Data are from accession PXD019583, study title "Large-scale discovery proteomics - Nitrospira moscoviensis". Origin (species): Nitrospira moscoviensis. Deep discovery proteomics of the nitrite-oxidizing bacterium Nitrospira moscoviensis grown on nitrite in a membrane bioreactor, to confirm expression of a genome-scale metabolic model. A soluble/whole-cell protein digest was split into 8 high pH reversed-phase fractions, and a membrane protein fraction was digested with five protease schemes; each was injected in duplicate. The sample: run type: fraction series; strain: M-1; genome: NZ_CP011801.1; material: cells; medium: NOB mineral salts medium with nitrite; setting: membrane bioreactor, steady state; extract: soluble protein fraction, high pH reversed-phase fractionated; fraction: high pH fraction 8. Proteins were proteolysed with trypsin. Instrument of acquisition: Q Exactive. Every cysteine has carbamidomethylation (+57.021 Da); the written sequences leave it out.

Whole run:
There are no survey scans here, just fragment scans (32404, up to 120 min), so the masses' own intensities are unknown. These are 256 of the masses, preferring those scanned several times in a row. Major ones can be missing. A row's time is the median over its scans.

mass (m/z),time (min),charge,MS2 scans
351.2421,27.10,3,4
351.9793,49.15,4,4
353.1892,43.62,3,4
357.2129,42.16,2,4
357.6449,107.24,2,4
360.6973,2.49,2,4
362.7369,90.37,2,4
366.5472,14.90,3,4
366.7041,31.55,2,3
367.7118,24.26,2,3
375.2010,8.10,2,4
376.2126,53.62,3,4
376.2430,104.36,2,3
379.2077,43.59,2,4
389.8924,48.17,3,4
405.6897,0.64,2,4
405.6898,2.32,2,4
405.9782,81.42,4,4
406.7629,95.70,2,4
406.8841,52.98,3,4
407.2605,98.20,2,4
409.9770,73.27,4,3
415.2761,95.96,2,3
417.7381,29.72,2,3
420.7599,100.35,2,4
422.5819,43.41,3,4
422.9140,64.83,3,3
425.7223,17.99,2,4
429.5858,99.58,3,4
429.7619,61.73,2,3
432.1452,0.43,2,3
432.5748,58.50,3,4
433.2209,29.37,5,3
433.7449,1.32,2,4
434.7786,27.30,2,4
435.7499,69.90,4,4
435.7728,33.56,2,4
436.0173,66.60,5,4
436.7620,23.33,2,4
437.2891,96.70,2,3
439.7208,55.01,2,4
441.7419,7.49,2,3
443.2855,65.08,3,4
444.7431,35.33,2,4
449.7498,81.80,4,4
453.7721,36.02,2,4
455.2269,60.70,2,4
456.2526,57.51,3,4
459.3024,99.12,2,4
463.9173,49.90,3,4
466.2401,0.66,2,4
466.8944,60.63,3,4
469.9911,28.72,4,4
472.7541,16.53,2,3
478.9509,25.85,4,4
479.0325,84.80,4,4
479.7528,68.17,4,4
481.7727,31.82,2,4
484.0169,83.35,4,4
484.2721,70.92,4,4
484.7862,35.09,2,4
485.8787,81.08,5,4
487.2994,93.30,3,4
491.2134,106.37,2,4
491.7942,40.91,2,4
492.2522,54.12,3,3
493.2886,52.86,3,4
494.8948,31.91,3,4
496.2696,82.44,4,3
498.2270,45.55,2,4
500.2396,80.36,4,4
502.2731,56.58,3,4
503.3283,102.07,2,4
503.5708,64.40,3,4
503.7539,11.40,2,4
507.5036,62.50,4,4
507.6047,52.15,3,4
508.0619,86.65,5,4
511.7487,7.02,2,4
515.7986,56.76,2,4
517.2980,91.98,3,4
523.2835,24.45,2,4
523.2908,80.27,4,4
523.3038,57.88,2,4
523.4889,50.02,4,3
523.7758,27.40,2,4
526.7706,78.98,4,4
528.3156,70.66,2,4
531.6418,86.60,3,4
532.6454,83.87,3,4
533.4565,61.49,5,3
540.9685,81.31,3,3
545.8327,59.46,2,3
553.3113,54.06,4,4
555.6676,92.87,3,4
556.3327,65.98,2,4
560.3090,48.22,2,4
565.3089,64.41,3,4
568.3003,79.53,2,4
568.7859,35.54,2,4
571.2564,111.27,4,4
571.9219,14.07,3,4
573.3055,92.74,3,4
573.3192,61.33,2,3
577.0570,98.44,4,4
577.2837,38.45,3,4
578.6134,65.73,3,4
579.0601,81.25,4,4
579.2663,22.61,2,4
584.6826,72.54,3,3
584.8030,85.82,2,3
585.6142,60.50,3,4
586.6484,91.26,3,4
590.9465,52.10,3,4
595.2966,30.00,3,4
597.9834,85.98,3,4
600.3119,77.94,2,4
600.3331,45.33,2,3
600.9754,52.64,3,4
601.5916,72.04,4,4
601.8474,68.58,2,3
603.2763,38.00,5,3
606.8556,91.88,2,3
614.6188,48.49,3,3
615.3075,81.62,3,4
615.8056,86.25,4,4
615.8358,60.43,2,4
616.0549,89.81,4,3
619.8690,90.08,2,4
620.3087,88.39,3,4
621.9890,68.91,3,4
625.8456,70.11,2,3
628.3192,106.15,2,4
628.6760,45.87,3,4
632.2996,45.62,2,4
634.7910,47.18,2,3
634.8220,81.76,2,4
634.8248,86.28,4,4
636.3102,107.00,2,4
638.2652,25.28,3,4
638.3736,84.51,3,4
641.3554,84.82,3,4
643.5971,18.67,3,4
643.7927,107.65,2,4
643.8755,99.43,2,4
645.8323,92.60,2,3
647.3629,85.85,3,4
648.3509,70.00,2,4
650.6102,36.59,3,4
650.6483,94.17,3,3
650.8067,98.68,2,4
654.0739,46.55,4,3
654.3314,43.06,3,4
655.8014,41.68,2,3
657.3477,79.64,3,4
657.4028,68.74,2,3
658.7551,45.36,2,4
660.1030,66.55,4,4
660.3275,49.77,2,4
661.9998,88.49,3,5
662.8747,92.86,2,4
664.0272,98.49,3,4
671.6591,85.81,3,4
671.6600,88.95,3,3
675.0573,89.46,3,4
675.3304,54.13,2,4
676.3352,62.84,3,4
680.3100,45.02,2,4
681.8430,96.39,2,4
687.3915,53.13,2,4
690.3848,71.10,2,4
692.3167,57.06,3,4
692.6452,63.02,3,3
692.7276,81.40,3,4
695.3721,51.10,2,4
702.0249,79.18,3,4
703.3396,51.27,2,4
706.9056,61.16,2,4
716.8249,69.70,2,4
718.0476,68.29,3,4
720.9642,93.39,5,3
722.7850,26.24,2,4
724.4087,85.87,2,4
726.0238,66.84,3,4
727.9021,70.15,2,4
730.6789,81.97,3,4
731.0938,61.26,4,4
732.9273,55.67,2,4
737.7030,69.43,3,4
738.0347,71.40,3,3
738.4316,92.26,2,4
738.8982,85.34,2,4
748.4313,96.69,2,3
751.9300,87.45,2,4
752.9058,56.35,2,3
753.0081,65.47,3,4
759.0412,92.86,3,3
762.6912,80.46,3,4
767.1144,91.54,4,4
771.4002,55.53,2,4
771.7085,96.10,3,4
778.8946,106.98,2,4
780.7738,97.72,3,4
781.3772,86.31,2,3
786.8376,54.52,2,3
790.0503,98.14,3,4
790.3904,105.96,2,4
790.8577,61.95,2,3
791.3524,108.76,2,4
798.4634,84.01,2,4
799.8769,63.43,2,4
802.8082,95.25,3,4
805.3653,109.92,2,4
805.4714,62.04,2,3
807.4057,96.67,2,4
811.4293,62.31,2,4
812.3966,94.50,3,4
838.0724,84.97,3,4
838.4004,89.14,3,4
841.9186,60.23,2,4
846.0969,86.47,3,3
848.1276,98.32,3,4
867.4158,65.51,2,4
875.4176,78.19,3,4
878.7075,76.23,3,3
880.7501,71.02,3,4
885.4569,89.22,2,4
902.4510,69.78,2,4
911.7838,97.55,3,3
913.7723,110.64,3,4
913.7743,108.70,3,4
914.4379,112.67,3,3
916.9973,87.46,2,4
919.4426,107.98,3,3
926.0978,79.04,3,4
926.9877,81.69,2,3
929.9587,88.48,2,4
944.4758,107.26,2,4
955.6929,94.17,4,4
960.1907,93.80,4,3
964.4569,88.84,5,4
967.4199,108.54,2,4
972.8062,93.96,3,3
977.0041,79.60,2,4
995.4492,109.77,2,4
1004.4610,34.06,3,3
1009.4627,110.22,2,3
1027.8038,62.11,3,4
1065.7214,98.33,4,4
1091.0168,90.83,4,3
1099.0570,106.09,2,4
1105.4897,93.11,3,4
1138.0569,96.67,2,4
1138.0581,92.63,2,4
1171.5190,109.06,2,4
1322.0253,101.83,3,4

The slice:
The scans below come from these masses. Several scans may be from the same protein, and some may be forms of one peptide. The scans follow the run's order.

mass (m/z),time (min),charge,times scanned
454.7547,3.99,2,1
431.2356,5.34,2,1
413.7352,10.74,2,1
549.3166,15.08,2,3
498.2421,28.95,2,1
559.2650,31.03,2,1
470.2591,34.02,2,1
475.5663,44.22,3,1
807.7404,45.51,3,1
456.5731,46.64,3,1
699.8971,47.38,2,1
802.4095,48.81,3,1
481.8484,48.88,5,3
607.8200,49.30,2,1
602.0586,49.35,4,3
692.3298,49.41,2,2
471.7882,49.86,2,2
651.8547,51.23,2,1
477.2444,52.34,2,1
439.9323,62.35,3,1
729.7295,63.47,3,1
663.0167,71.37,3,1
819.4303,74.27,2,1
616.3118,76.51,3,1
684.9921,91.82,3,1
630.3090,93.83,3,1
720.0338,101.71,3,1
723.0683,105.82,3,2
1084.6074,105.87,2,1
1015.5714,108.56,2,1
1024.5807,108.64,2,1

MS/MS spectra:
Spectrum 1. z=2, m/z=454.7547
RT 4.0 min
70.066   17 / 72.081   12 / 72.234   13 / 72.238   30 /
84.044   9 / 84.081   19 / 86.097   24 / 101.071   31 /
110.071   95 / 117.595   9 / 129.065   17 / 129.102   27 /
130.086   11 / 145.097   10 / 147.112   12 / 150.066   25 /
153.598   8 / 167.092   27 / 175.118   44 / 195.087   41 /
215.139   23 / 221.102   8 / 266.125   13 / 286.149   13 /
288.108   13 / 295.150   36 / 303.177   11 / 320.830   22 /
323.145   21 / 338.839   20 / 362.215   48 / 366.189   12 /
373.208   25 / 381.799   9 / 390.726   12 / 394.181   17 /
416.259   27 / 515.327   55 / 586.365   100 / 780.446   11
Ions assigned: y5 at 586.37, Imm-H at 110.07, y4 at 515.33, y6++ at 362.22, y1 at 175.12, internal-GH at 195.09, a4 at 295.15, a2 at 101.07, internal-GH-CO at 167.09, y3 at 416.26, Imm-L/I at 86.10, b4 at 323.15, b5 at 394.18, b2 at 129.07, internal-AGH at 266.13, y2-NH3 at 286.15, Imm-V at 72.08, y7++ at 390.73, a5 at 366.19, y2 at 303.18, y7 at 780.45, Imm-Q-NH3 at 84.04
Peptide: GAGHAVIQR
Confidence in the match: confident, 99%
Other candidates: -
From: Radical SAM core domain-containing protein (NITMOv2_1729, A0A0K2GBA0)

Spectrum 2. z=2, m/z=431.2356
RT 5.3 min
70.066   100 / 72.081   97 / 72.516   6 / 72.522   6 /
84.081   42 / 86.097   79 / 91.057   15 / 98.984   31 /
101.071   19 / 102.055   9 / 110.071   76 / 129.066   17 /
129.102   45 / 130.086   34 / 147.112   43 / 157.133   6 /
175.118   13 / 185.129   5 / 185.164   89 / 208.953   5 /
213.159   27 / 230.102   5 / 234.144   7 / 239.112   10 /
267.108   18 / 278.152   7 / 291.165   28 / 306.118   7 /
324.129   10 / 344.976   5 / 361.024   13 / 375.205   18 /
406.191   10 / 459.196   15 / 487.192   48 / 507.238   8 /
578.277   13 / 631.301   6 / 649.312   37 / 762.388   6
Ions assigned: Imm-V at 72.08, a2 at 185.16, Imm-L/I at 86.10, y1-H2O at 129.10, y1 at 147.11, Imm-K-NH3 at 84.08, y7 at 649.31, y1-NH3 at 130.09, y3 at 291.17, b2 at 213.16, y6 at 578.28, y4 at 406.19, y5 at 507.24, y2 at 234.14, internal-LA-CO at 157.13, y8 at 762.39, y7-H2O at 631.30, internal-LA at 185.13
Peptide: VLAATDGSK
Confidence in the match: confident, 99%
Other candidates: -
From: Putative Universal stress protein UspA (NITMOv2_3819, A0A0K2GH77)

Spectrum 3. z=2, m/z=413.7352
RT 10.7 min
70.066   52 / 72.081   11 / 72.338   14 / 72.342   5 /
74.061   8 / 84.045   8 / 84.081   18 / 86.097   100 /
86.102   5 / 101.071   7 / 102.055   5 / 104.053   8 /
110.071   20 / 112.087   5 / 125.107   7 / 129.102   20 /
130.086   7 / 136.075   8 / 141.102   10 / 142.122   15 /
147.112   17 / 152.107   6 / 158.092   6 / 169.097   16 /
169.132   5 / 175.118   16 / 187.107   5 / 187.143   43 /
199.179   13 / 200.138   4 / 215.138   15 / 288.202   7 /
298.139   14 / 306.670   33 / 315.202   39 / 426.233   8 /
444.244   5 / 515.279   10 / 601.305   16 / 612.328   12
Ions assigned: Imm-L/I at 86.10, Imm-P at 70.07, a2 at 187.14, y3 at 315.20, y6++ at 306.67, y1-H2O at 129.10, Imm-K-NH3 at 84.08, y1 at 147.11, internal-PA at 169.10, b2 at 215.14, internal-PAE at 298.14, y6 at 612.33, internal-PA-CO at 141.10, y5 at 515.28, Imm-T at 74.06, Imm-E-H2O at 84.05, y4-H2O at 426.23, y1-NH3 at 130.09, Imm-E at 102.06, y4 at 444.24, y2-H2O at 200.14
Peptide: LTPAEPAK
Confidence in the match: confident, 99%
Other candidates: -
From: Acyl carrier protein (acpP, A0A0K2GBD2)

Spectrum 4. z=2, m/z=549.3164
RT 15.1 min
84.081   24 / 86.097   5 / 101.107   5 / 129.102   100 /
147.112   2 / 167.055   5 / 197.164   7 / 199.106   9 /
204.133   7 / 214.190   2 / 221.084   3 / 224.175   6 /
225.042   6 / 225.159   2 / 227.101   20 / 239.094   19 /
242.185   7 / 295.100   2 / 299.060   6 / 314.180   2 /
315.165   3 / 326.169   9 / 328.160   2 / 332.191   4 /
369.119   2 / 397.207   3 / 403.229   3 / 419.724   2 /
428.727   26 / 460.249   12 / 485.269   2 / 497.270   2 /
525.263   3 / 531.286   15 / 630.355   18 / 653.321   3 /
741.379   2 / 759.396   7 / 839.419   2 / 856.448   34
Ions assigned: y1-H2O at 129.10, y9 at 856.45, y9++ at 428.73, Imm-K-NH3 at 84.08, internal-PE at 227.10, y7 at 630.36, y6 at 531.29, y5 at 460.25, internal-PEV at 326.17, internal-PE-CO at 199.11, y2 at 204.13, y8 at 759.40, b2 at 242.19, b2-H2O at 224.18, a1 at 101.11, Imm-L/I at 86.10, y3 at 332.19, y4 at 403.23, internal-PEVA at 397.21, internal-PEVAGA at 525.26, y3-NH3 at 315.17, internal-AGAQ at 328.16, y9-H2O++ at 419.72, b2-NH3 at 225.16, y3-H2O at 314.18, y9-NH3 at 839.42, a2 at 214.19, y1 at 147.11, y8-H2O at 741.38, y10++ at 485.27
Peptide: KLPEVAGAQGK
Confidence in the match: probable, 90%
Other candidates: -
From: Uncharacterized protein (NITMOv2_4475, A0A0K2GIZ3)

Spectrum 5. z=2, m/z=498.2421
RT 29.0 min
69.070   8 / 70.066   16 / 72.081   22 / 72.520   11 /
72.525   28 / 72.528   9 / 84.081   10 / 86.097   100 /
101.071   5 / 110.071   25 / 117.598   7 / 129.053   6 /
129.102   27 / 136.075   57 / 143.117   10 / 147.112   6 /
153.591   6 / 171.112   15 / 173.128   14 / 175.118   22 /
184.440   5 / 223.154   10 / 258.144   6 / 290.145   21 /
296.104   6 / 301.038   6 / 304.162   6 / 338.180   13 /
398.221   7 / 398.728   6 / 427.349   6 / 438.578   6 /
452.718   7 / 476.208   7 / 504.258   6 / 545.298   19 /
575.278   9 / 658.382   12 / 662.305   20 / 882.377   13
Ions assigned: Imm-L/I at 86.10, Imm-Y at 136.08, Imm-V at 72.08, y1 at 175.12, y2 at 290.15, y6 at 662.31, b2 at 171.11, a2 at 143.12, y5 at 575.28, y4 at 476.21, internal-SVA at 258.14
Peptide: IGYSVADDR
Confidence in the match: confident, 99%
Other candidates: -
From: Aminotransferase (NITMOv2_4823, A0A0K2GJS5)

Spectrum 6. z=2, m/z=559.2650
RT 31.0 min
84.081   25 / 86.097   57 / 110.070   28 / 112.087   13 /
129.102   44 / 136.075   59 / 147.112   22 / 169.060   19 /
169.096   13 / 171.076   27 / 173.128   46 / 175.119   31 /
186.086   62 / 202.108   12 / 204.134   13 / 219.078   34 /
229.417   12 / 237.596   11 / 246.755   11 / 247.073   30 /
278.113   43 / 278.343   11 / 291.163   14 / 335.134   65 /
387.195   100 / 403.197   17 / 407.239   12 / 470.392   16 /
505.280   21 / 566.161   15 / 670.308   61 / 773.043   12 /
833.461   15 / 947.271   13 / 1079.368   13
Ions assigned: y3 at 387.20, b3 at 335.13, y6 at 670.31, Imm-Y at 136.08, Imm-L/I at 86.10, b2 at 278.11, y1 at 175.12, Imm-R-NH3 at 112.09, internal-PA at 169.10
Peptide: YNGIPADPDR
Confidence in the match: confident, 99%
Other candidates: -
From: Aminotransferase (NITMOv2_4823, A0A0K2GJS5)

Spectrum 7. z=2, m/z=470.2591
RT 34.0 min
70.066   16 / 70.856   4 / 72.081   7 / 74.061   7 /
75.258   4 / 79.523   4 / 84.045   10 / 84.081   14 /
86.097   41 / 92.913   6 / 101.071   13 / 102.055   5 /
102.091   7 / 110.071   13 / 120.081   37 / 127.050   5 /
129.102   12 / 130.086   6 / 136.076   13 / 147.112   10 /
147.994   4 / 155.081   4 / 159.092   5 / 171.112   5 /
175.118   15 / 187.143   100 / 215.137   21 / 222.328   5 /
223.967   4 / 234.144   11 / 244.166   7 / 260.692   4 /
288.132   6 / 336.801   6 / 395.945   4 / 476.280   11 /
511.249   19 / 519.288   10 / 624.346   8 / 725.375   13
Ions assigned: a2 at 187.14, Imm-L/I at 86.10, b2 at 215.14, y5 at 511.25, Imm-K-NH3 at 84.08, y7 at 725.38, Imm-Y at 136.08, y1-H2O at 129.10, y2 at 234.14, y1 at 147.11, a1 at 74.06, y1-NH3 at 130.09, internal-IG at 171.11
Peptide: TITIGGYSK
Confidence in the match: confident, 99%
Other candidates: -
From: Aminotransferase (NITMOv2_4823, A0A0K2GJS5)

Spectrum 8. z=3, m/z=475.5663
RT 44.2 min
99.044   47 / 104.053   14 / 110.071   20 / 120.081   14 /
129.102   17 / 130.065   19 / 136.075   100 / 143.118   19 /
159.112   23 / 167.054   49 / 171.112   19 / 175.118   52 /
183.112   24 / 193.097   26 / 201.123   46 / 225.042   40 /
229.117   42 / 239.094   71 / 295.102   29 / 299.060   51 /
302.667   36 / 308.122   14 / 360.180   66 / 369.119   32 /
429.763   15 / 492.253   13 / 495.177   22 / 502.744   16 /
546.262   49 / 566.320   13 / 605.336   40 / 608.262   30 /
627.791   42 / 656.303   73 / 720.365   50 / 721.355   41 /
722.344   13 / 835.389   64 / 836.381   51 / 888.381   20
Ions assigned: Imm-Y at 136.08, y11++ at 656.30, y5++ at 360.18, y1 at 175.12, y9++ at 546.26, y10++ at 627.79, y4++ at 302.67, y7-NH3 at 888.38, a2 at 143.12, b2 at 171.11, y8++ at 502.74, internal-GYS at 308.12
Peptide: IGYSVADDRWSR
Confidence in the match: confident, 99%
Other candidates: -
From: Aminotransferase (NITMOv2_4823, A0A0K2GJS5)

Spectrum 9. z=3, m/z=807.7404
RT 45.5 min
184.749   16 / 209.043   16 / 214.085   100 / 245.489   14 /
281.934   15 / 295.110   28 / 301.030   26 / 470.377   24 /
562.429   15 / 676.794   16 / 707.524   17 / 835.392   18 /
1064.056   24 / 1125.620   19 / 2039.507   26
Ions assigned: b2 at 295.11, y20++ at 1064.06
Peptide: FM(ox)LGSTSNHAIHHAPCSVLVVK
Confidence in the match: possible, 60%
Other candidates: -
From: Putative Universal stress protein UspA (NITMOv2_3819, A0A0K2GH77), if the peptide is right

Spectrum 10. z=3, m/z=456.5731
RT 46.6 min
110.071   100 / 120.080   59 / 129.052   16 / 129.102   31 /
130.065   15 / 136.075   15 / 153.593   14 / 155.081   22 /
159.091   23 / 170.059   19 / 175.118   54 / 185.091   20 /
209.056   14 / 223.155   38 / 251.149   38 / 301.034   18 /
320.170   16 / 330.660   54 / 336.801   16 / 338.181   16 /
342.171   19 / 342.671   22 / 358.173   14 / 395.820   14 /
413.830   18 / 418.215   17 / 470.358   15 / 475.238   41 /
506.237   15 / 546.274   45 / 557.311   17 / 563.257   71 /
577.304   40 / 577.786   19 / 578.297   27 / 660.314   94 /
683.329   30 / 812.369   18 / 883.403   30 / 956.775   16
Ions assigned: Imm-H at 110.07, y6 at 660.31, y5 at 563.26, y6++ at 330.66, y1 at 175.12, b6-H2O at 577.30, a2 at 223.16, b2 at 251.15, internal-PG at 155.08, b3-H2O at 320.17, b3 at 338.18, y4 at 506.24, y3-NH3 at 358.17
Peptide: HISVASLPGMAER
Confidence in the match: confident, 99%
Other candidates: -
From: Aminotransferase (NITMOv2_4823, A0A0K2GJS5)

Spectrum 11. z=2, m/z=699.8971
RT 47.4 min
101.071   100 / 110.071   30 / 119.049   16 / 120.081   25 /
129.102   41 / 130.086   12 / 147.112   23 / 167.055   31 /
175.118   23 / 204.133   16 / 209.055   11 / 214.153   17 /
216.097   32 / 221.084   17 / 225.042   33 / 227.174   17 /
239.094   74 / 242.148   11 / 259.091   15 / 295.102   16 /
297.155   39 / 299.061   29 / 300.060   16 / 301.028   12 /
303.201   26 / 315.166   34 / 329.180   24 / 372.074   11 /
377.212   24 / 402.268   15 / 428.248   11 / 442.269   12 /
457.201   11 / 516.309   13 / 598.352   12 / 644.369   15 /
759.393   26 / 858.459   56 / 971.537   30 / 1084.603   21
Ions assigned: Imm-Q at 101.07, y8 at 858.46, y1-H2O at 129.10, b3-H2O at 297.16, b3 at 315.17, y9 at 971.54, y7 at 759.39, y3 at 303.20, internal-SQL at 329.18, y1 at 147.11, y6 at 644.37, y4 at 402.27, y5 at 516.31, y1-NH3 at 130.09, internal-VDQN at 457.20, b4 at 428.25
Peptide: VSQLLVDQNVGVK
Confidence in the match: confident, 99%
Other candidates: -
From: Radical SAM core domain-containing protein (NITMOv2_1729, A0A0K2GBA0)

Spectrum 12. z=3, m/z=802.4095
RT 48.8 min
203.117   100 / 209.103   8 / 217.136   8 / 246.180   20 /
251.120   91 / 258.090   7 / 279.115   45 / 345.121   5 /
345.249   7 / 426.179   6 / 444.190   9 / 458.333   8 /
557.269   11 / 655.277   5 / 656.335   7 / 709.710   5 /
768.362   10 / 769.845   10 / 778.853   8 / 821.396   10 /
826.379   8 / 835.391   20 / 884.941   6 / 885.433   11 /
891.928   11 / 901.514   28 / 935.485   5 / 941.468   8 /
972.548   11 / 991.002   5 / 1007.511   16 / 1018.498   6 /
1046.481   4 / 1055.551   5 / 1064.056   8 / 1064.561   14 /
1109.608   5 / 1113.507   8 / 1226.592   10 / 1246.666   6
Ions assigned: a2 at 251.12, b2 at 279.12, y8 at 901.51, y2 at 246.18, y19++ at 1007.51, y20++ isotope at 1064.56, internal-PCSVL at 557.27, y9 at 972.55, internal-PCSV at 444.19, y20++ at 1064.06, internal-HA at 209.10, y4 at 458.33, y3 at 345.25, internal-PCSVLV at 656.34, internal-PC at 258.09, y11 at 1246.67, y10 at 1109.61, y20+++ at 709.71, internal-PCS at 345.12, y20-NH3++ at 1055.55, y17++ at 935.49
Peptide: FMLGSTSNHAIHHAPCSVLVVK
Confidence in the match: confident, 99%
Other candidates: -
From: Putative Universal stress protein UspA (NITMOv2_3819, A0A0K2GH77)

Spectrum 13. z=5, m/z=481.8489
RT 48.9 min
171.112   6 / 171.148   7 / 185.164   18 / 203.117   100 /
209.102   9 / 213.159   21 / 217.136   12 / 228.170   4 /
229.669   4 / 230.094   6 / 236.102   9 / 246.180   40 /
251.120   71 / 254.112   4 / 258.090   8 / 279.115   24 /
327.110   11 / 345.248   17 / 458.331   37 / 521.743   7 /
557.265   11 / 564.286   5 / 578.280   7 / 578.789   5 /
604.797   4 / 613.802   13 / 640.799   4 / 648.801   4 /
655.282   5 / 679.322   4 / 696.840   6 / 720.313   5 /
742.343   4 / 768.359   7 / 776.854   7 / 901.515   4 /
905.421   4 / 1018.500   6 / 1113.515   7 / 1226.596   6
The same neutral mass as scan 12, in a different charge state and at about the same time. The peaks in common include scan 12's b2, y2, y3, y4 and y8.
Ions assigned: a2 at 251.12, y2 at 246.18, y4 at 458.33, b2 at 279.12, y3 at 345.25, y8 at 901.52, y4++ at 229.67, y2-H2O at 228.17, b12++ at 648.80
Peptide: FMLGSTSNHAIHHAPCSVLVVK
Confidence in the match: probable, 90%
Other candidates: -
From: Putative Universal stress protein UspA (NITMOv2_3819, A0A0K2GH77)

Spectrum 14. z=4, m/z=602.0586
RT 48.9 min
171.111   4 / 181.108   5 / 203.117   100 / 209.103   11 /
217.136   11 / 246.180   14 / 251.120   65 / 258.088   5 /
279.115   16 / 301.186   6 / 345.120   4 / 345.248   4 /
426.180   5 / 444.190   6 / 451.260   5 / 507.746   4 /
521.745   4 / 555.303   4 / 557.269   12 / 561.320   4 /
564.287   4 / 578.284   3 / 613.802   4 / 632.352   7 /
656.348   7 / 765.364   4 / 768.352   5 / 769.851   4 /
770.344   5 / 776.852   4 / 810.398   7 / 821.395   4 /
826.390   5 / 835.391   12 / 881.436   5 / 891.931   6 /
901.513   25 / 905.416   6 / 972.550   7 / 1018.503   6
The same neutral mass as scan 12, in a different charge state and at about the same time. Recurring here: that scan's b2, y2, y3, y8 and y9.
Ions assigned: a2 at 251.12, y8 at 901.51, b2 at 279.12, y2 at 246.18, internal-PCSVL at 557.27, y9 at 972.55, internal-PCSV at 444.19, y8++ at 451.26, y10++ at 555.30, internal-PCS at 345.12, y3 at 345.25
Peptide: FMLGSTSNHAIHHAPCSVLVVK
Confidence in the match: probable, 90%
Other candidates: -
From: Putative Universal stress protein UspA (NITMOv2_3819, A0A0K2GH77)

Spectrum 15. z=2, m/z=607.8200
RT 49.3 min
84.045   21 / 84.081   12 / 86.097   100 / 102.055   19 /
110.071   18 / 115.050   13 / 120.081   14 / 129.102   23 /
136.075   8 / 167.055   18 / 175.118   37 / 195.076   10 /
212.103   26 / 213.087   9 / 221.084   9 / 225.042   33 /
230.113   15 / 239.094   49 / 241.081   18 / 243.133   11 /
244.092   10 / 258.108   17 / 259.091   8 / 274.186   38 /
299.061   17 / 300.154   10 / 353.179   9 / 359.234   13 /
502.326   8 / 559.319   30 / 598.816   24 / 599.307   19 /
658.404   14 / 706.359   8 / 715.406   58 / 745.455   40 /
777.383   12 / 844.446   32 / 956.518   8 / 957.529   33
Ions assigned: Imm-L/I at 86.10, y7 at 715.41, y1 at 175.12, y9 at 957.53, y8 at 844.45, y5 at 559.32, prec-H2O++ at 598.82, Imm-E-H2O at 84.05, Imm-E at 102.06, prec-NH3++ at 599.31, b2-NH3 at 241.08, b2 at 258.11, a2 at 230.11, y3 at 359.23, internal-EL at 243.13, internal-LEG at 300.15, b3-H2O at 353.18
Peptide: QELEGVAELAR
Confidence in the match: confident, 99%
Other candidates: -
From: Aminotransferase (NITMOv2_4823, A0A0K2GJS5)

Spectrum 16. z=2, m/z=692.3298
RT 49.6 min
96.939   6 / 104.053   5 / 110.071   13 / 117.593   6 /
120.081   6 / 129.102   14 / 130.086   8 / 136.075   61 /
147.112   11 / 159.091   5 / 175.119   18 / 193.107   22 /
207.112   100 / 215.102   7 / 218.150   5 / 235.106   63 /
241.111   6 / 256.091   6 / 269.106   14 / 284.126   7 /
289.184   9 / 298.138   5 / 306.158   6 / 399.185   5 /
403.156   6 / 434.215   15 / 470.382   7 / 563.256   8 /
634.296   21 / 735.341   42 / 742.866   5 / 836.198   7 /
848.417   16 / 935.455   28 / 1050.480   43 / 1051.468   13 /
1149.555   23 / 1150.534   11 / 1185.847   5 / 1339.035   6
Ions assigned: a2 at 207.11, b2 at 235.11, Imm-Y at 136.08, y9 at 1050.48, y6 at 735.34, y8 at 935.46, y10 at 1149.56, y5 at 634.30, y1 at 175.12, y7 at 848.42, y3 at 434.22, y4 at 563.26, internal-VD at 215.10, y2 at 306.16, Imm-M at 104.05
Peptide: AYVDSLTAEQMR
Confidence in the match: confident, 99%
Other candidates: -
From: Glutamine--tRNA ligase (glnS, A0A0K2GIC4)

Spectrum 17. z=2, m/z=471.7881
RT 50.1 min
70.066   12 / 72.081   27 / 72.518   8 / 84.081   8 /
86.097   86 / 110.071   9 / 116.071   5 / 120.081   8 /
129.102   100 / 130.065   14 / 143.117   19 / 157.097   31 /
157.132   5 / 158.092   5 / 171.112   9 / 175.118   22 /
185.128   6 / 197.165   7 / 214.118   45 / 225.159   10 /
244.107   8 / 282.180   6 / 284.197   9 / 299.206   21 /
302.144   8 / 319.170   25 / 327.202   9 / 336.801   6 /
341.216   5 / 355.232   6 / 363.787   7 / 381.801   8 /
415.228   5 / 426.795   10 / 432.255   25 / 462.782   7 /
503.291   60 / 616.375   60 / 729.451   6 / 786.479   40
Ions assigned: a2 at 129.10, Imm-L/I at 86.10, y5 at 503.29, y6 at 616.38, b3 at 214.12, y8 at 786.48, b2 at 157.10, Imm-V at 72.08, y4 at 432.26, y3 at 319.17, y1 at 175.12, a4 at 299.21, internal-GL-CO at 143.12, internal-GLL at 284.20, internal-GL at 171.11, b4 at 327.20, y3-NH3 at 302.14, prec-H2O++ at 462.78, internal-LA at 185.13, internal-GLLA at 355.23, y7 at 729.45, y1-NH3 at 158.09, internal-LA-CO at 157.13, y4-NH3 at 415.23
Peptide: GVGLLAIGSR
Confidence in the match: confident, 99%
Other candidates: -
From: Putative Universal stress protein UspA (NITMOv2_3819, A0A0K2GH77)

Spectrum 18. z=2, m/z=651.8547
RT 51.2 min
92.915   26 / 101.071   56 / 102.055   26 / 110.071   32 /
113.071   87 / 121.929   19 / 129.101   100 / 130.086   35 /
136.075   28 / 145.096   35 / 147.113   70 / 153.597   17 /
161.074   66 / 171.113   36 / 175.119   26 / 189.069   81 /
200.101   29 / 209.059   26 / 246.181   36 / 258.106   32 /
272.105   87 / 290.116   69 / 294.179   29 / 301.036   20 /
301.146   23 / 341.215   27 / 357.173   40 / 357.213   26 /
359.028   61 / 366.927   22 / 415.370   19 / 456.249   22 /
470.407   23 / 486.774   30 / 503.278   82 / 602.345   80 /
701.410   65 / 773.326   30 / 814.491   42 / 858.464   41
Ions assigned: y1-H2O at 129.10, b3-H2O at 272.11, y4 at 503.28, b2 at 189.07, y5 at 602.35, y1 at 147.11, b3 at 290.12, a2 at 161.07, y6 at 701.41, Imm-Q at 101.07, y7 at 814.49, internal-VEQ at 357.17, y2 at 246.18, y1-NH3 at 130.09, internal-EQ at 258.11, internal-AQ at 200.10, internal-QLV at 341.22, y3-NH3 at 357.21, Imm-E at 102.06, internal-TAQ at 301.15
Peptide: GMTAQLVVEQVK
Confidence in the match: confident, 99%
Other candidates: -
From: Radical SAM core domain-containing protein (NITMOv2_1729, A0A0K2GBA0)

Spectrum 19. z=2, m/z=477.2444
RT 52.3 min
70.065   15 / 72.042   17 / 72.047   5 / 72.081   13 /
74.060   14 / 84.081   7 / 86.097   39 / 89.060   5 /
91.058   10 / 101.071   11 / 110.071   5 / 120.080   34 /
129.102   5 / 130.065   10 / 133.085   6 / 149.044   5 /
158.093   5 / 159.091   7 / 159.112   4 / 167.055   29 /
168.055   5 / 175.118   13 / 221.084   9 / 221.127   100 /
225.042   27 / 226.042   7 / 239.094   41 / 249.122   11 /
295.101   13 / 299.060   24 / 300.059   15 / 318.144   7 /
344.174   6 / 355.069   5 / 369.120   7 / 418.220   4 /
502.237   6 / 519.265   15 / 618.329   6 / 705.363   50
Ions assigned: a2 at 221.13, y6 at 705.36, Imm-F at 120.08, y4 at 519.27, a1 at 74.06, Imm-V at 72.08, y1 at 175.12, b2 at 249.12, b3-H2O at 318.14, Imm-W at 159.09, y5 at 618.33, y4-NH3 at 502.24, y2-NH3 at 344.17, y1-NH3 at 158.09, y3 at 418.22
Peptide: TFSVTGWR
Confidence in the match: confident, 99%
Other candidates: -
From: Aminotransferase (NITMOv2_4823, A0A0K2GJS5)

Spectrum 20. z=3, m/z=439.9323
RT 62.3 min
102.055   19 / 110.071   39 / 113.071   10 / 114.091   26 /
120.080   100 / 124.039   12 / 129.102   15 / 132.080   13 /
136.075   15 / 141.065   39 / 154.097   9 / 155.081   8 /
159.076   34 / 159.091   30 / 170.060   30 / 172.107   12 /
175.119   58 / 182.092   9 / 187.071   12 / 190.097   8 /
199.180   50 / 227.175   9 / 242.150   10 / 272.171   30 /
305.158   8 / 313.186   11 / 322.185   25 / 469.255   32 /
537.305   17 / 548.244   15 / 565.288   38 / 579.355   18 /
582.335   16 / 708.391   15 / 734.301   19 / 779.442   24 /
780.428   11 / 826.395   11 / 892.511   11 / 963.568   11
Ions assigned: y1 at 175.12, a2 at 199.18, y6 at 779.44, Imm-E at 102.06, y4 at 579.36, y9-H2O++ at 537.31, Imm-Y at 136.08, y5 at 708.39, y7 at 892.51, internal-IQA at 313.19, y8 at 963.57, b2 at 227.18
Peptide: IIQALAEYLKR
Confidence in the match: confident, 99%
Other candidates: -
From: Acyl carrier protein (acpP, A0A0K2GBD2)

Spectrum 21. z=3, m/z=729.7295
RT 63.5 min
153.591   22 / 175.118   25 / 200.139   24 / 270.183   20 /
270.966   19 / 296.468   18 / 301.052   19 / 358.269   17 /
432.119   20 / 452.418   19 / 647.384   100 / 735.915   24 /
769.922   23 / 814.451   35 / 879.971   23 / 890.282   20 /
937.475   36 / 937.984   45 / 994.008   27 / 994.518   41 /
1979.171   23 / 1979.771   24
Ions assigned: y5 at 647.38, y16++ isotope at 937.98, y17++ isotope at 994.52, y16++ at 937.48, y14++ at 814.45, y17++ at 994.01, y1 at 175.12, b2 at 200.14, y13-H2O++ at 769.92, y15++ at 879.97
Peptide: AKIDMASPNINLRDPVLYR selected as M+1
Confidence in the match: probable, 90%
Other candidates: -
From: Glutamine--tRNA ligase (glnS, A0A0K2GIC4)

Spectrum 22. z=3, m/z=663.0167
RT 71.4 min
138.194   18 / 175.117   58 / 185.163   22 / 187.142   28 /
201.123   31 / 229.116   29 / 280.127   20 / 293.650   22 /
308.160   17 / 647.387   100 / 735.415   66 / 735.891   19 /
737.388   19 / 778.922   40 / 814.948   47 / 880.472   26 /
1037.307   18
Ions assigned: y5 at 647.39, y12++ at 735.42, y1 at 175.12, y13++ at 778.92, a2 at 201.12, b2 at 229.12
Peptide: IDMASPNINLRDPVLYR
Confidence in the match: probable, 90%
Other candidates: -
From: Glutamine--tRNA ligase (glnS, A0A0K2GIC4)

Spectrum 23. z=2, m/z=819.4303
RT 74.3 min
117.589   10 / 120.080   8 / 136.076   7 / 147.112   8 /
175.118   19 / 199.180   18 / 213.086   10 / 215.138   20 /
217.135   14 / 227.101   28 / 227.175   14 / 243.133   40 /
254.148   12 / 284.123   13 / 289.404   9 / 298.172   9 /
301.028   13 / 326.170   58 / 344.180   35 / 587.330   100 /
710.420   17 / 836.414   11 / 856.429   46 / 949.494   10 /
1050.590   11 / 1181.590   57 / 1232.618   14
Ions assigned: y5 at 587.33, b3-H2O at 326.17, y11 at 1181.59, y8 at 856.43, b2 at 243.13, b3 at 344.18, internal-PE at 227.10, a2 at 215.14, y1 at 175.12, internal-DPA at 284.12, internal-VPG at 254.15, internal-DP at 213.09
Peptide: IETLPEVPGDPAMLR
Confidence in the match: probable, 90%
Other candidates: -
From: histidine kinase (NITMOv2_0155, A0A0K2G6N8)

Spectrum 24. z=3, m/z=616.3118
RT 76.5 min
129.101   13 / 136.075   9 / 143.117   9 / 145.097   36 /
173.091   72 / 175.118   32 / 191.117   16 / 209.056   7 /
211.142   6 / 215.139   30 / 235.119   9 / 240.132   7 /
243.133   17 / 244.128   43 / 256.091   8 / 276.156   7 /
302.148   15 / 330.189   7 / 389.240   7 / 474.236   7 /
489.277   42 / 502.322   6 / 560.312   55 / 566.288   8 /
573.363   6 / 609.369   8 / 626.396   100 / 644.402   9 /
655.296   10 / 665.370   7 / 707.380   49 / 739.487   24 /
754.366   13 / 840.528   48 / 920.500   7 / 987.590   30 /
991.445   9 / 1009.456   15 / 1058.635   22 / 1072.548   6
Ions assigned: y6 at 560.31, y7 at 707.38, y5 at 489.28, y1 at 175.12, b9-H2O at 1009.46, b6 at 754.37, b5 at 655.30, b2 at 235.12, b3-H2O at 330.19
Peptide: HPICFVGDTLFAGSIGR
Confidence in the match: probable, 90%
Other candidates: -
From: Putative Hydrolase with N-terminal DNA-binding domain (NITMOv2_4601, A0A0K2GJ50)
Probably mixed in: TAAFTLPLLQR (2+), giving b2 at 173.09, b3 at 244.13, y5 at 626.40, y7 at 840.53, y8 at 987.59, y9 at 1058.64

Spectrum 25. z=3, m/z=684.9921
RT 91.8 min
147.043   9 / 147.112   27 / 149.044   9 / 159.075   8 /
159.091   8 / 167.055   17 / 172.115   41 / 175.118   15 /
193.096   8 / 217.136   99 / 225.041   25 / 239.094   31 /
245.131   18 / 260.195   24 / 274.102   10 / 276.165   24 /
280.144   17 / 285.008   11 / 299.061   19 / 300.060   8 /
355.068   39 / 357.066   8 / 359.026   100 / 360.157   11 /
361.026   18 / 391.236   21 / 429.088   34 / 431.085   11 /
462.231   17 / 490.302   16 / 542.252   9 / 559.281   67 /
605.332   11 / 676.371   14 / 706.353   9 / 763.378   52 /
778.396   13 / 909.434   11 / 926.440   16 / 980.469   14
Ions assigned: y5 at 559.28, y7 at 763.38, y2 at 276.17, y5++ at 280.14, y4 at 462.23, y8 at 926.44, y1 at 175.12, b9 at 980.47, b7 at 778.40, b8 at 909.43, y5-NH3 at 542.25, y6 at 706.35, Imm-W at 159.09
Peptide: AGIWNHVMAFYGFPGETR
Confidence in the match: confident, 99%
Other candidates: -
From: Radical SAM core domain-containing protein (NITMOv2_1729, A0A0K2GBA0)

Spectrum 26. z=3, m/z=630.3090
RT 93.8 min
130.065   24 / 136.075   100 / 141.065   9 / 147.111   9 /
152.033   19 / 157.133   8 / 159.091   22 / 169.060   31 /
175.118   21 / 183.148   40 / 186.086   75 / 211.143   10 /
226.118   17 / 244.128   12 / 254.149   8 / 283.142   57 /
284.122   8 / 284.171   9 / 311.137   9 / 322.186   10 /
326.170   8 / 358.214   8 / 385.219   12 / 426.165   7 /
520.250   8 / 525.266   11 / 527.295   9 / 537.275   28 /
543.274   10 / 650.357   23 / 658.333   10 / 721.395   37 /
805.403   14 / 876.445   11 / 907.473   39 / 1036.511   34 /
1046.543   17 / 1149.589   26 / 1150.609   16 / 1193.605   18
Ions assigned: Imm-Y at 136.08, a2 at 283.14, y7 at 907.47, y6 at 721.40, y8 at 1036.51, y4 at 537.28, y9 at 1149.59, y5 at 650.36, Imm-W at 159.09, y1 at 175.12, internal-DK at 244.13, y2 at 322.19, b2 at 311.14, y4-NH3 at 520.25, b3 at 426.17
Peptide: FYDADKLEWALNTFR
Confidence in the match: confident, 99%
Other candidates: -
From: Radical SAM core domain-containing protein (NITMOv2_1729, A0A0K2GBA0)
Probably mixed in: GQIADPIFGLAFMAATHK (3+), giving y1 at 147.11, b2 at 186.09, y2 at 284.17, y3 at 385.22, y6 at 658.33, y7 at 805.40, y10 at 1046.54, y11 at 1193.61

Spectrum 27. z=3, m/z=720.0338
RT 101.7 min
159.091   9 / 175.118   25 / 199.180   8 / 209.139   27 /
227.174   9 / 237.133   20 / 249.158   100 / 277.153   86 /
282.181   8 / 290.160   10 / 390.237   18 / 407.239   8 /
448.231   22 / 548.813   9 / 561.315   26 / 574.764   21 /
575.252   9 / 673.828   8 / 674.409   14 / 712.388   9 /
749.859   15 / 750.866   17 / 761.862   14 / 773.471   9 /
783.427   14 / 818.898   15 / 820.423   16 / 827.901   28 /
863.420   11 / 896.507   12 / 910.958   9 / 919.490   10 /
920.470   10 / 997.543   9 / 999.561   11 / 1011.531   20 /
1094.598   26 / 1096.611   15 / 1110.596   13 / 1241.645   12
Ions assigned: y1 at 175.12, b13++ at 750.87, y8 at 920.47
Peptide: ALADGYNLYTRFDGLAELR
Confidence in the match: possible, 60%
Other candidates: -
From: Aminotransferase (NITMOv2_4823, A0A0K2GJS5), if the peptide is right
Probably mixed in: HVAVIGAGDVMVDIAHWLTR (3+), giving b2 at 237.13, b4 at 407.24, y5 at 712.39, y6 at 783.43, y7 at 896.51, y8 at 1011.53, y10 at 1241.65

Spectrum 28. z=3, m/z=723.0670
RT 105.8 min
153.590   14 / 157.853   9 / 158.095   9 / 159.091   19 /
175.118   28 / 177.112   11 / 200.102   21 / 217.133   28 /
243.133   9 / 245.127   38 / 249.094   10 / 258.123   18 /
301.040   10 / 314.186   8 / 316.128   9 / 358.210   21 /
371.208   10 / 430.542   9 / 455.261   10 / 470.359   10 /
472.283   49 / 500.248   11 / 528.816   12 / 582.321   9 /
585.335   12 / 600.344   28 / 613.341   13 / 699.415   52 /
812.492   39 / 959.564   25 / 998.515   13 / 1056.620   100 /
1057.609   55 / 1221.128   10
Ions assigned: y9 at 1056.62, y6 at 699.42, y4 at 472.28, y7 at 812.49, internal-PF at 245.13, y1 at 175.12, internal-PF-CO at 217.13, y5 at 600.34, y8 at 959.56, y3-NH3 at 358.21, internal-AQ at 200.10, Imm-W at 159.09, b2 at 258.12, b8 at 998.52, internal-PFLVQ at 585.34, y9++ at 528.82, b4 at 500.25, y4-NH3 at 455.26, b3 at 371.21, internal-EW at 316.13, internal-IE at 243.13, y1-NH3 at 158.10
Peptide: WAIEWLAQLPFLVQPTVR
Confidence in the match: probable, 90%
Other candidates: -
From: Putative Universal stress protein UspA (NITMOv2_3819, A0A0K2GH77)

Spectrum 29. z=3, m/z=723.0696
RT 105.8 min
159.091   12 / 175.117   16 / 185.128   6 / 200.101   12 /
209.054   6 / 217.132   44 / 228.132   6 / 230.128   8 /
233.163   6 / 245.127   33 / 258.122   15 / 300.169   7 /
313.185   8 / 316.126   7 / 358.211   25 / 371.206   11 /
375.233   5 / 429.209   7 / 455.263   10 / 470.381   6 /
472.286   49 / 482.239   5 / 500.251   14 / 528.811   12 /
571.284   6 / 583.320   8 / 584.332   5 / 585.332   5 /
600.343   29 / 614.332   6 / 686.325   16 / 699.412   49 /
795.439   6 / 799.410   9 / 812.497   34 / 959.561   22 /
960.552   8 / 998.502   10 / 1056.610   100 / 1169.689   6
Same precursor as scan 28 and at about the same time. Recurring here: scan 28's y1, y4, y5, y6, y7, y8, y9 and y9++.
Ions assigned: y9 at 1056.61, y4 at 472.29, y6 at 699.41, internal-PF-CO at 217.13, y7 at 812.50, internal-PF at 245.13, y5 at 600.34, y3-NH3 at 358.21, y8 at 959.56, y1 at 175.12, b5 at 686.33, b2 at 258.12, b4 at 500.25, internal-AQ at 200.10, y9++ at 528.81, Imm-W at 159.09, b3 at 371.21, b8 at 998.50, y4-NH3 at 455.26, b6 at 799.41, a2 at 230.13, internal-LAQ at 313.19, y5-NH3 at 583.32, internal-IEW at 429.21, internal-WL at 300.17, internal-EW at 316.13, y4-NH3++ at 228.13, y10 at 1169.69, internal-AI at 185.13, internal-PFLVQ at 585.33, b4-H2O at 482.24, y3 at 375.23
Peptide: WAIEWLAQLPFLVQPTVR
Confidence in the match: confident, 99%
Other candidates: -
From: Putative Universal stress protein UspA (NITMOv2_3819, A0A0K2GH77)

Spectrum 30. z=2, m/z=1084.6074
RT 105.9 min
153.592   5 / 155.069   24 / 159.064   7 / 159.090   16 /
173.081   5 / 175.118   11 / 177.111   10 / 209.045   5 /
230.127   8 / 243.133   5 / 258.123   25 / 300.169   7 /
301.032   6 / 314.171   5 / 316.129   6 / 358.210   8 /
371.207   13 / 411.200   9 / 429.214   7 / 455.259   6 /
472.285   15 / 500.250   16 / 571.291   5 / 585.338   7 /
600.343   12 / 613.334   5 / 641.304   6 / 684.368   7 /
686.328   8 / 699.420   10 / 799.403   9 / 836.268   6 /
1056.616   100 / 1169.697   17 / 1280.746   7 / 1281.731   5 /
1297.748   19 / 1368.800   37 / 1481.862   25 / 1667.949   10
Ions assigned: y9 at 1056.62, y12 at 1368.80, y13 at 1481.86, b2 at 258.12, y11 at 1297.75, y10 at 1169.70, b4 at 500.25, Imm-W at 159.09, y4 at 472.29, b3 at 371.21, y5 at 600.34, y1 at 175.12, y6 at 699.42, y14 at 1667.95, b6 at 799.40, internal-IEW-H2O at 411.20, b5 at 686.33, a2 at 230.13, y3-NH3 at 358.21, internal-PFLVQ at 585.34, internal-WL at 300.17, internal-IEW at 429.21, y11-NH3 at 1280.75, internal-EW at 316.13, y4-NH3 at 455.26, internal-IE at 243.13, internal-AIE at 314.17
Peptide: WAIEWLAQLPFLVQPTVR selected as M+1
Confidence in the match: confident, 99%
Other candidates: -
From: Putative Universal stress protein UspA (NITMOv2_3819, A0A0K2GH77)

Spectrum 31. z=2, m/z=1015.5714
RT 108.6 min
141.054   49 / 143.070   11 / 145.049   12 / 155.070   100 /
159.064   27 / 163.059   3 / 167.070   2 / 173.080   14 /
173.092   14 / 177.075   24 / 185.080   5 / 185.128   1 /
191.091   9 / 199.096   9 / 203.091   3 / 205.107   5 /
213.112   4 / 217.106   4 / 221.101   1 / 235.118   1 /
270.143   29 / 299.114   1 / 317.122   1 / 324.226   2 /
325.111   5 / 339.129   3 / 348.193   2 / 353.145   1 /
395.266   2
Ions assigned: y3 at 270.14, y2 at 173.09, b3 at 348.19, b2 at 185.13
Peptide: ALYVGAPLLAIGTYLMLPPG
Confidence in the match: possible, 60%
Other candidates: -
From: Membrane protein (Modular protein) (NITMOv2_1980, A0A0K2GCS8), if the peptide is right

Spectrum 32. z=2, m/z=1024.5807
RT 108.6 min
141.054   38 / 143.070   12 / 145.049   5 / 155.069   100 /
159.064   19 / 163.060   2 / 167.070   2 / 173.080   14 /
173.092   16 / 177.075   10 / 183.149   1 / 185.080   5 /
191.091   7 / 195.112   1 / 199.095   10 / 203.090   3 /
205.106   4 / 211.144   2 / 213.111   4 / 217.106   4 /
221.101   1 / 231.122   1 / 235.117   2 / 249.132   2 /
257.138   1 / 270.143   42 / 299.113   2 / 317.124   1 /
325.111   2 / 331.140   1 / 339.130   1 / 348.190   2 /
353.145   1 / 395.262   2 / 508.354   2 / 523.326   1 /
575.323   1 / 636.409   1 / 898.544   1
Ions assigned: y3 at 270.14, y2 at 173.09, b3 at 348.19, b6 at 575.32, b9 at 898.54
Peptide: ALYVGAPLLAIGTYLM(ox)LPPG selected as M+2
Confidence in the match: possible, 50%
Other candidates: PIALLQQIEAGKPGTREAR, unlikely, 15%
More than one peptide fits the precursor and some of the fragments.
From: Membrane protein (Modular protein) (NITMOv2_1980, A0A0K2GCS8), if the peptide is right

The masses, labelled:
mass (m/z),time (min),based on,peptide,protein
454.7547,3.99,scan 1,GAGHAVIQR,Radical SAM core domain-containing protein (A0A0K2GBA0)
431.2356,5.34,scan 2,VLAATDGSK,Putative Universal stress protein UspA (A0A0K2GH77)
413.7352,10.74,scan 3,LTPAEPAK,acpP
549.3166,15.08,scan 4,KLPEVAGAQGK,Uncharacterized protein (A0A0K2GIZ3)
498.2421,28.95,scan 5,IGYSVADDR,Aminotransferase (A0A0K2GJS5)
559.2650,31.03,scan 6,YNGIPADPDR,Aminotransferase (A0A0K2GJS5)
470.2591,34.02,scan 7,TITIGGYSK,Aminotransferase (A0A0K2GJS5)
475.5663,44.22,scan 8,IGYSVADDRWSR,Aminotransferase (A0A0K2GJS5)
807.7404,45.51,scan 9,FM(ox)LGSTSNHAIHHAPCSVLVVK (uncertain),"Putative Universal stress protein UspA (A0A0K2GH77), if the peptide is right"
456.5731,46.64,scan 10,HISVASLPGMAER,Aminotransferase (A0A0K2GJS5)
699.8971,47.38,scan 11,VSQLLVDQNVGVK,Radical SAM core domain-containing protein (A0A0K2GBA0)
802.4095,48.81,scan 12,FMLGSTSNHAIHHAPCSVLVVK,Putative Universal stress protein UspA (A0A0K2GH77)
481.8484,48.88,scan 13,FMLGSTSNHAIHHAPCSVLVVK,Putative Universal stress protein UspA (A0A0K2GH77)
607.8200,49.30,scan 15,QELEGVAELAR,Aminotransferase (A0A0K2GJS5)
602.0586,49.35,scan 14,FMLGSTSNHAIHHAPCSVLVVK,Putative Universal stress protein UspA (A0A0K2GH77)
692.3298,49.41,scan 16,AYVDSLTAEQMR,glnS
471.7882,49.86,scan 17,GVGLLAIGSR,Putative Universal stress protein UspA (A0A0K2GH77)
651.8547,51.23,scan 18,GMTAQLVVEQVK,Radical SAM core domain-containing protein (A0A0K2GBA0)
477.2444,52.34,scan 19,TFSVTGWR,Aminotransferase (A0A0K2GJS5)
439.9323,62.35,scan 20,IIQALAEYLKR,acpP
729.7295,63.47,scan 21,AKIDMASPNINLRDPVLYR selected as M+1,glnS
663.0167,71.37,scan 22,IDMASPNINLRDPVLYR,glnS
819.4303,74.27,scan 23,IETLPEVPGDPAMLR,histidine kinase (A0A0K2G6N8)
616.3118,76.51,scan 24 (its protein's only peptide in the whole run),HPICFVGDTLFAGSIGR,Putative Hydrolase with N-terminal DNA-binding domain (A0A0K2GJ50) (rests on one peptide)
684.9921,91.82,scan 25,AGIWNHVMAFYGFPGETR,Radical SAM core domain-containing protein (A0A0K2GBA0)
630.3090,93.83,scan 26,FYDADKLEWALNTFR,Radical SAM core domain-containing protein (A0A0K2GBA0)
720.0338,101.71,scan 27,ALADGYNLYTRFDGLAELR (uncertain),"Aminotransferase (A0A0K2GJS5), if the peptide is right"
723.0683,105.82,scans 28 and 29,WAIEWLAQLPFLVQPTVR,Putative Universal stress protein UspA (A0A0K2GH77)
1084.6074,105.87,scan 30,WAIEWLAQLPFLVQPTVR selected as M+1,Putative Universal stress protein UspA (A0A0K2GH77)
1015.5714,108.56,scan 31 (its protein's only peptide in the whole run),ALYVGAPLLAIGTYLMLPPG (uncertain),"Membrane protein (Modular protein) (A0A0K2GCS8), if the peptide is right (rests on one peptide)"
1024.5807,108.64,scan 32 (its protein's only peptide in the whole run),ALYVGAPLLAIGTYLM(ox)LPPG selected as M+2 (uncertain),"Membrane protein (Modular protein) (A0A0K2GCS8), if the peptide is right (rests on one peptide)"

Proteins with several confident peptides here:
- Scans 1, 11, 18, 25 and 26: 5 peptides of Radical SAM core domain-containing protein (NITMOv2_1729, A0A0K2GBA0). These scans cover residues 51-59, 136-150, 372-383, 409-421 and 483-500 of its 650 residues.
- Scans 2, 12, 13, 14, 17, 28, 29 and 30: 4 peptides of Putative Universal stress protein UspA (NITMOv2_3819, A0A0K2GH77). These scans cover residues 3-11, 15-32, 108-117 and 125-146 of its 285 residues. Scan 9 may belong here too.
- Scans 3 and 20: 2 peptides of Acyl carrier protein (acpP, A0A0K2GBD2). These scans cover residues 10-20 and 79-86 of its 104 residues.
- Scans 5, 6, 7, 8, 10, 15 and 19: 7 peptides of Aminotransferase (NITMOv2_4823, A0A0K2GJS5). These scans cover residues 80-89, 180-190 and 212-253 of its 386 residues. Scan 27 may belong here too.
- Scans 16, 21 and 22: 3 peptides of Glutamine--tRNA ligase (glnS, A0A0K2GIC4). These scans cover residues 123-134 and 178-196 of its 566 residues.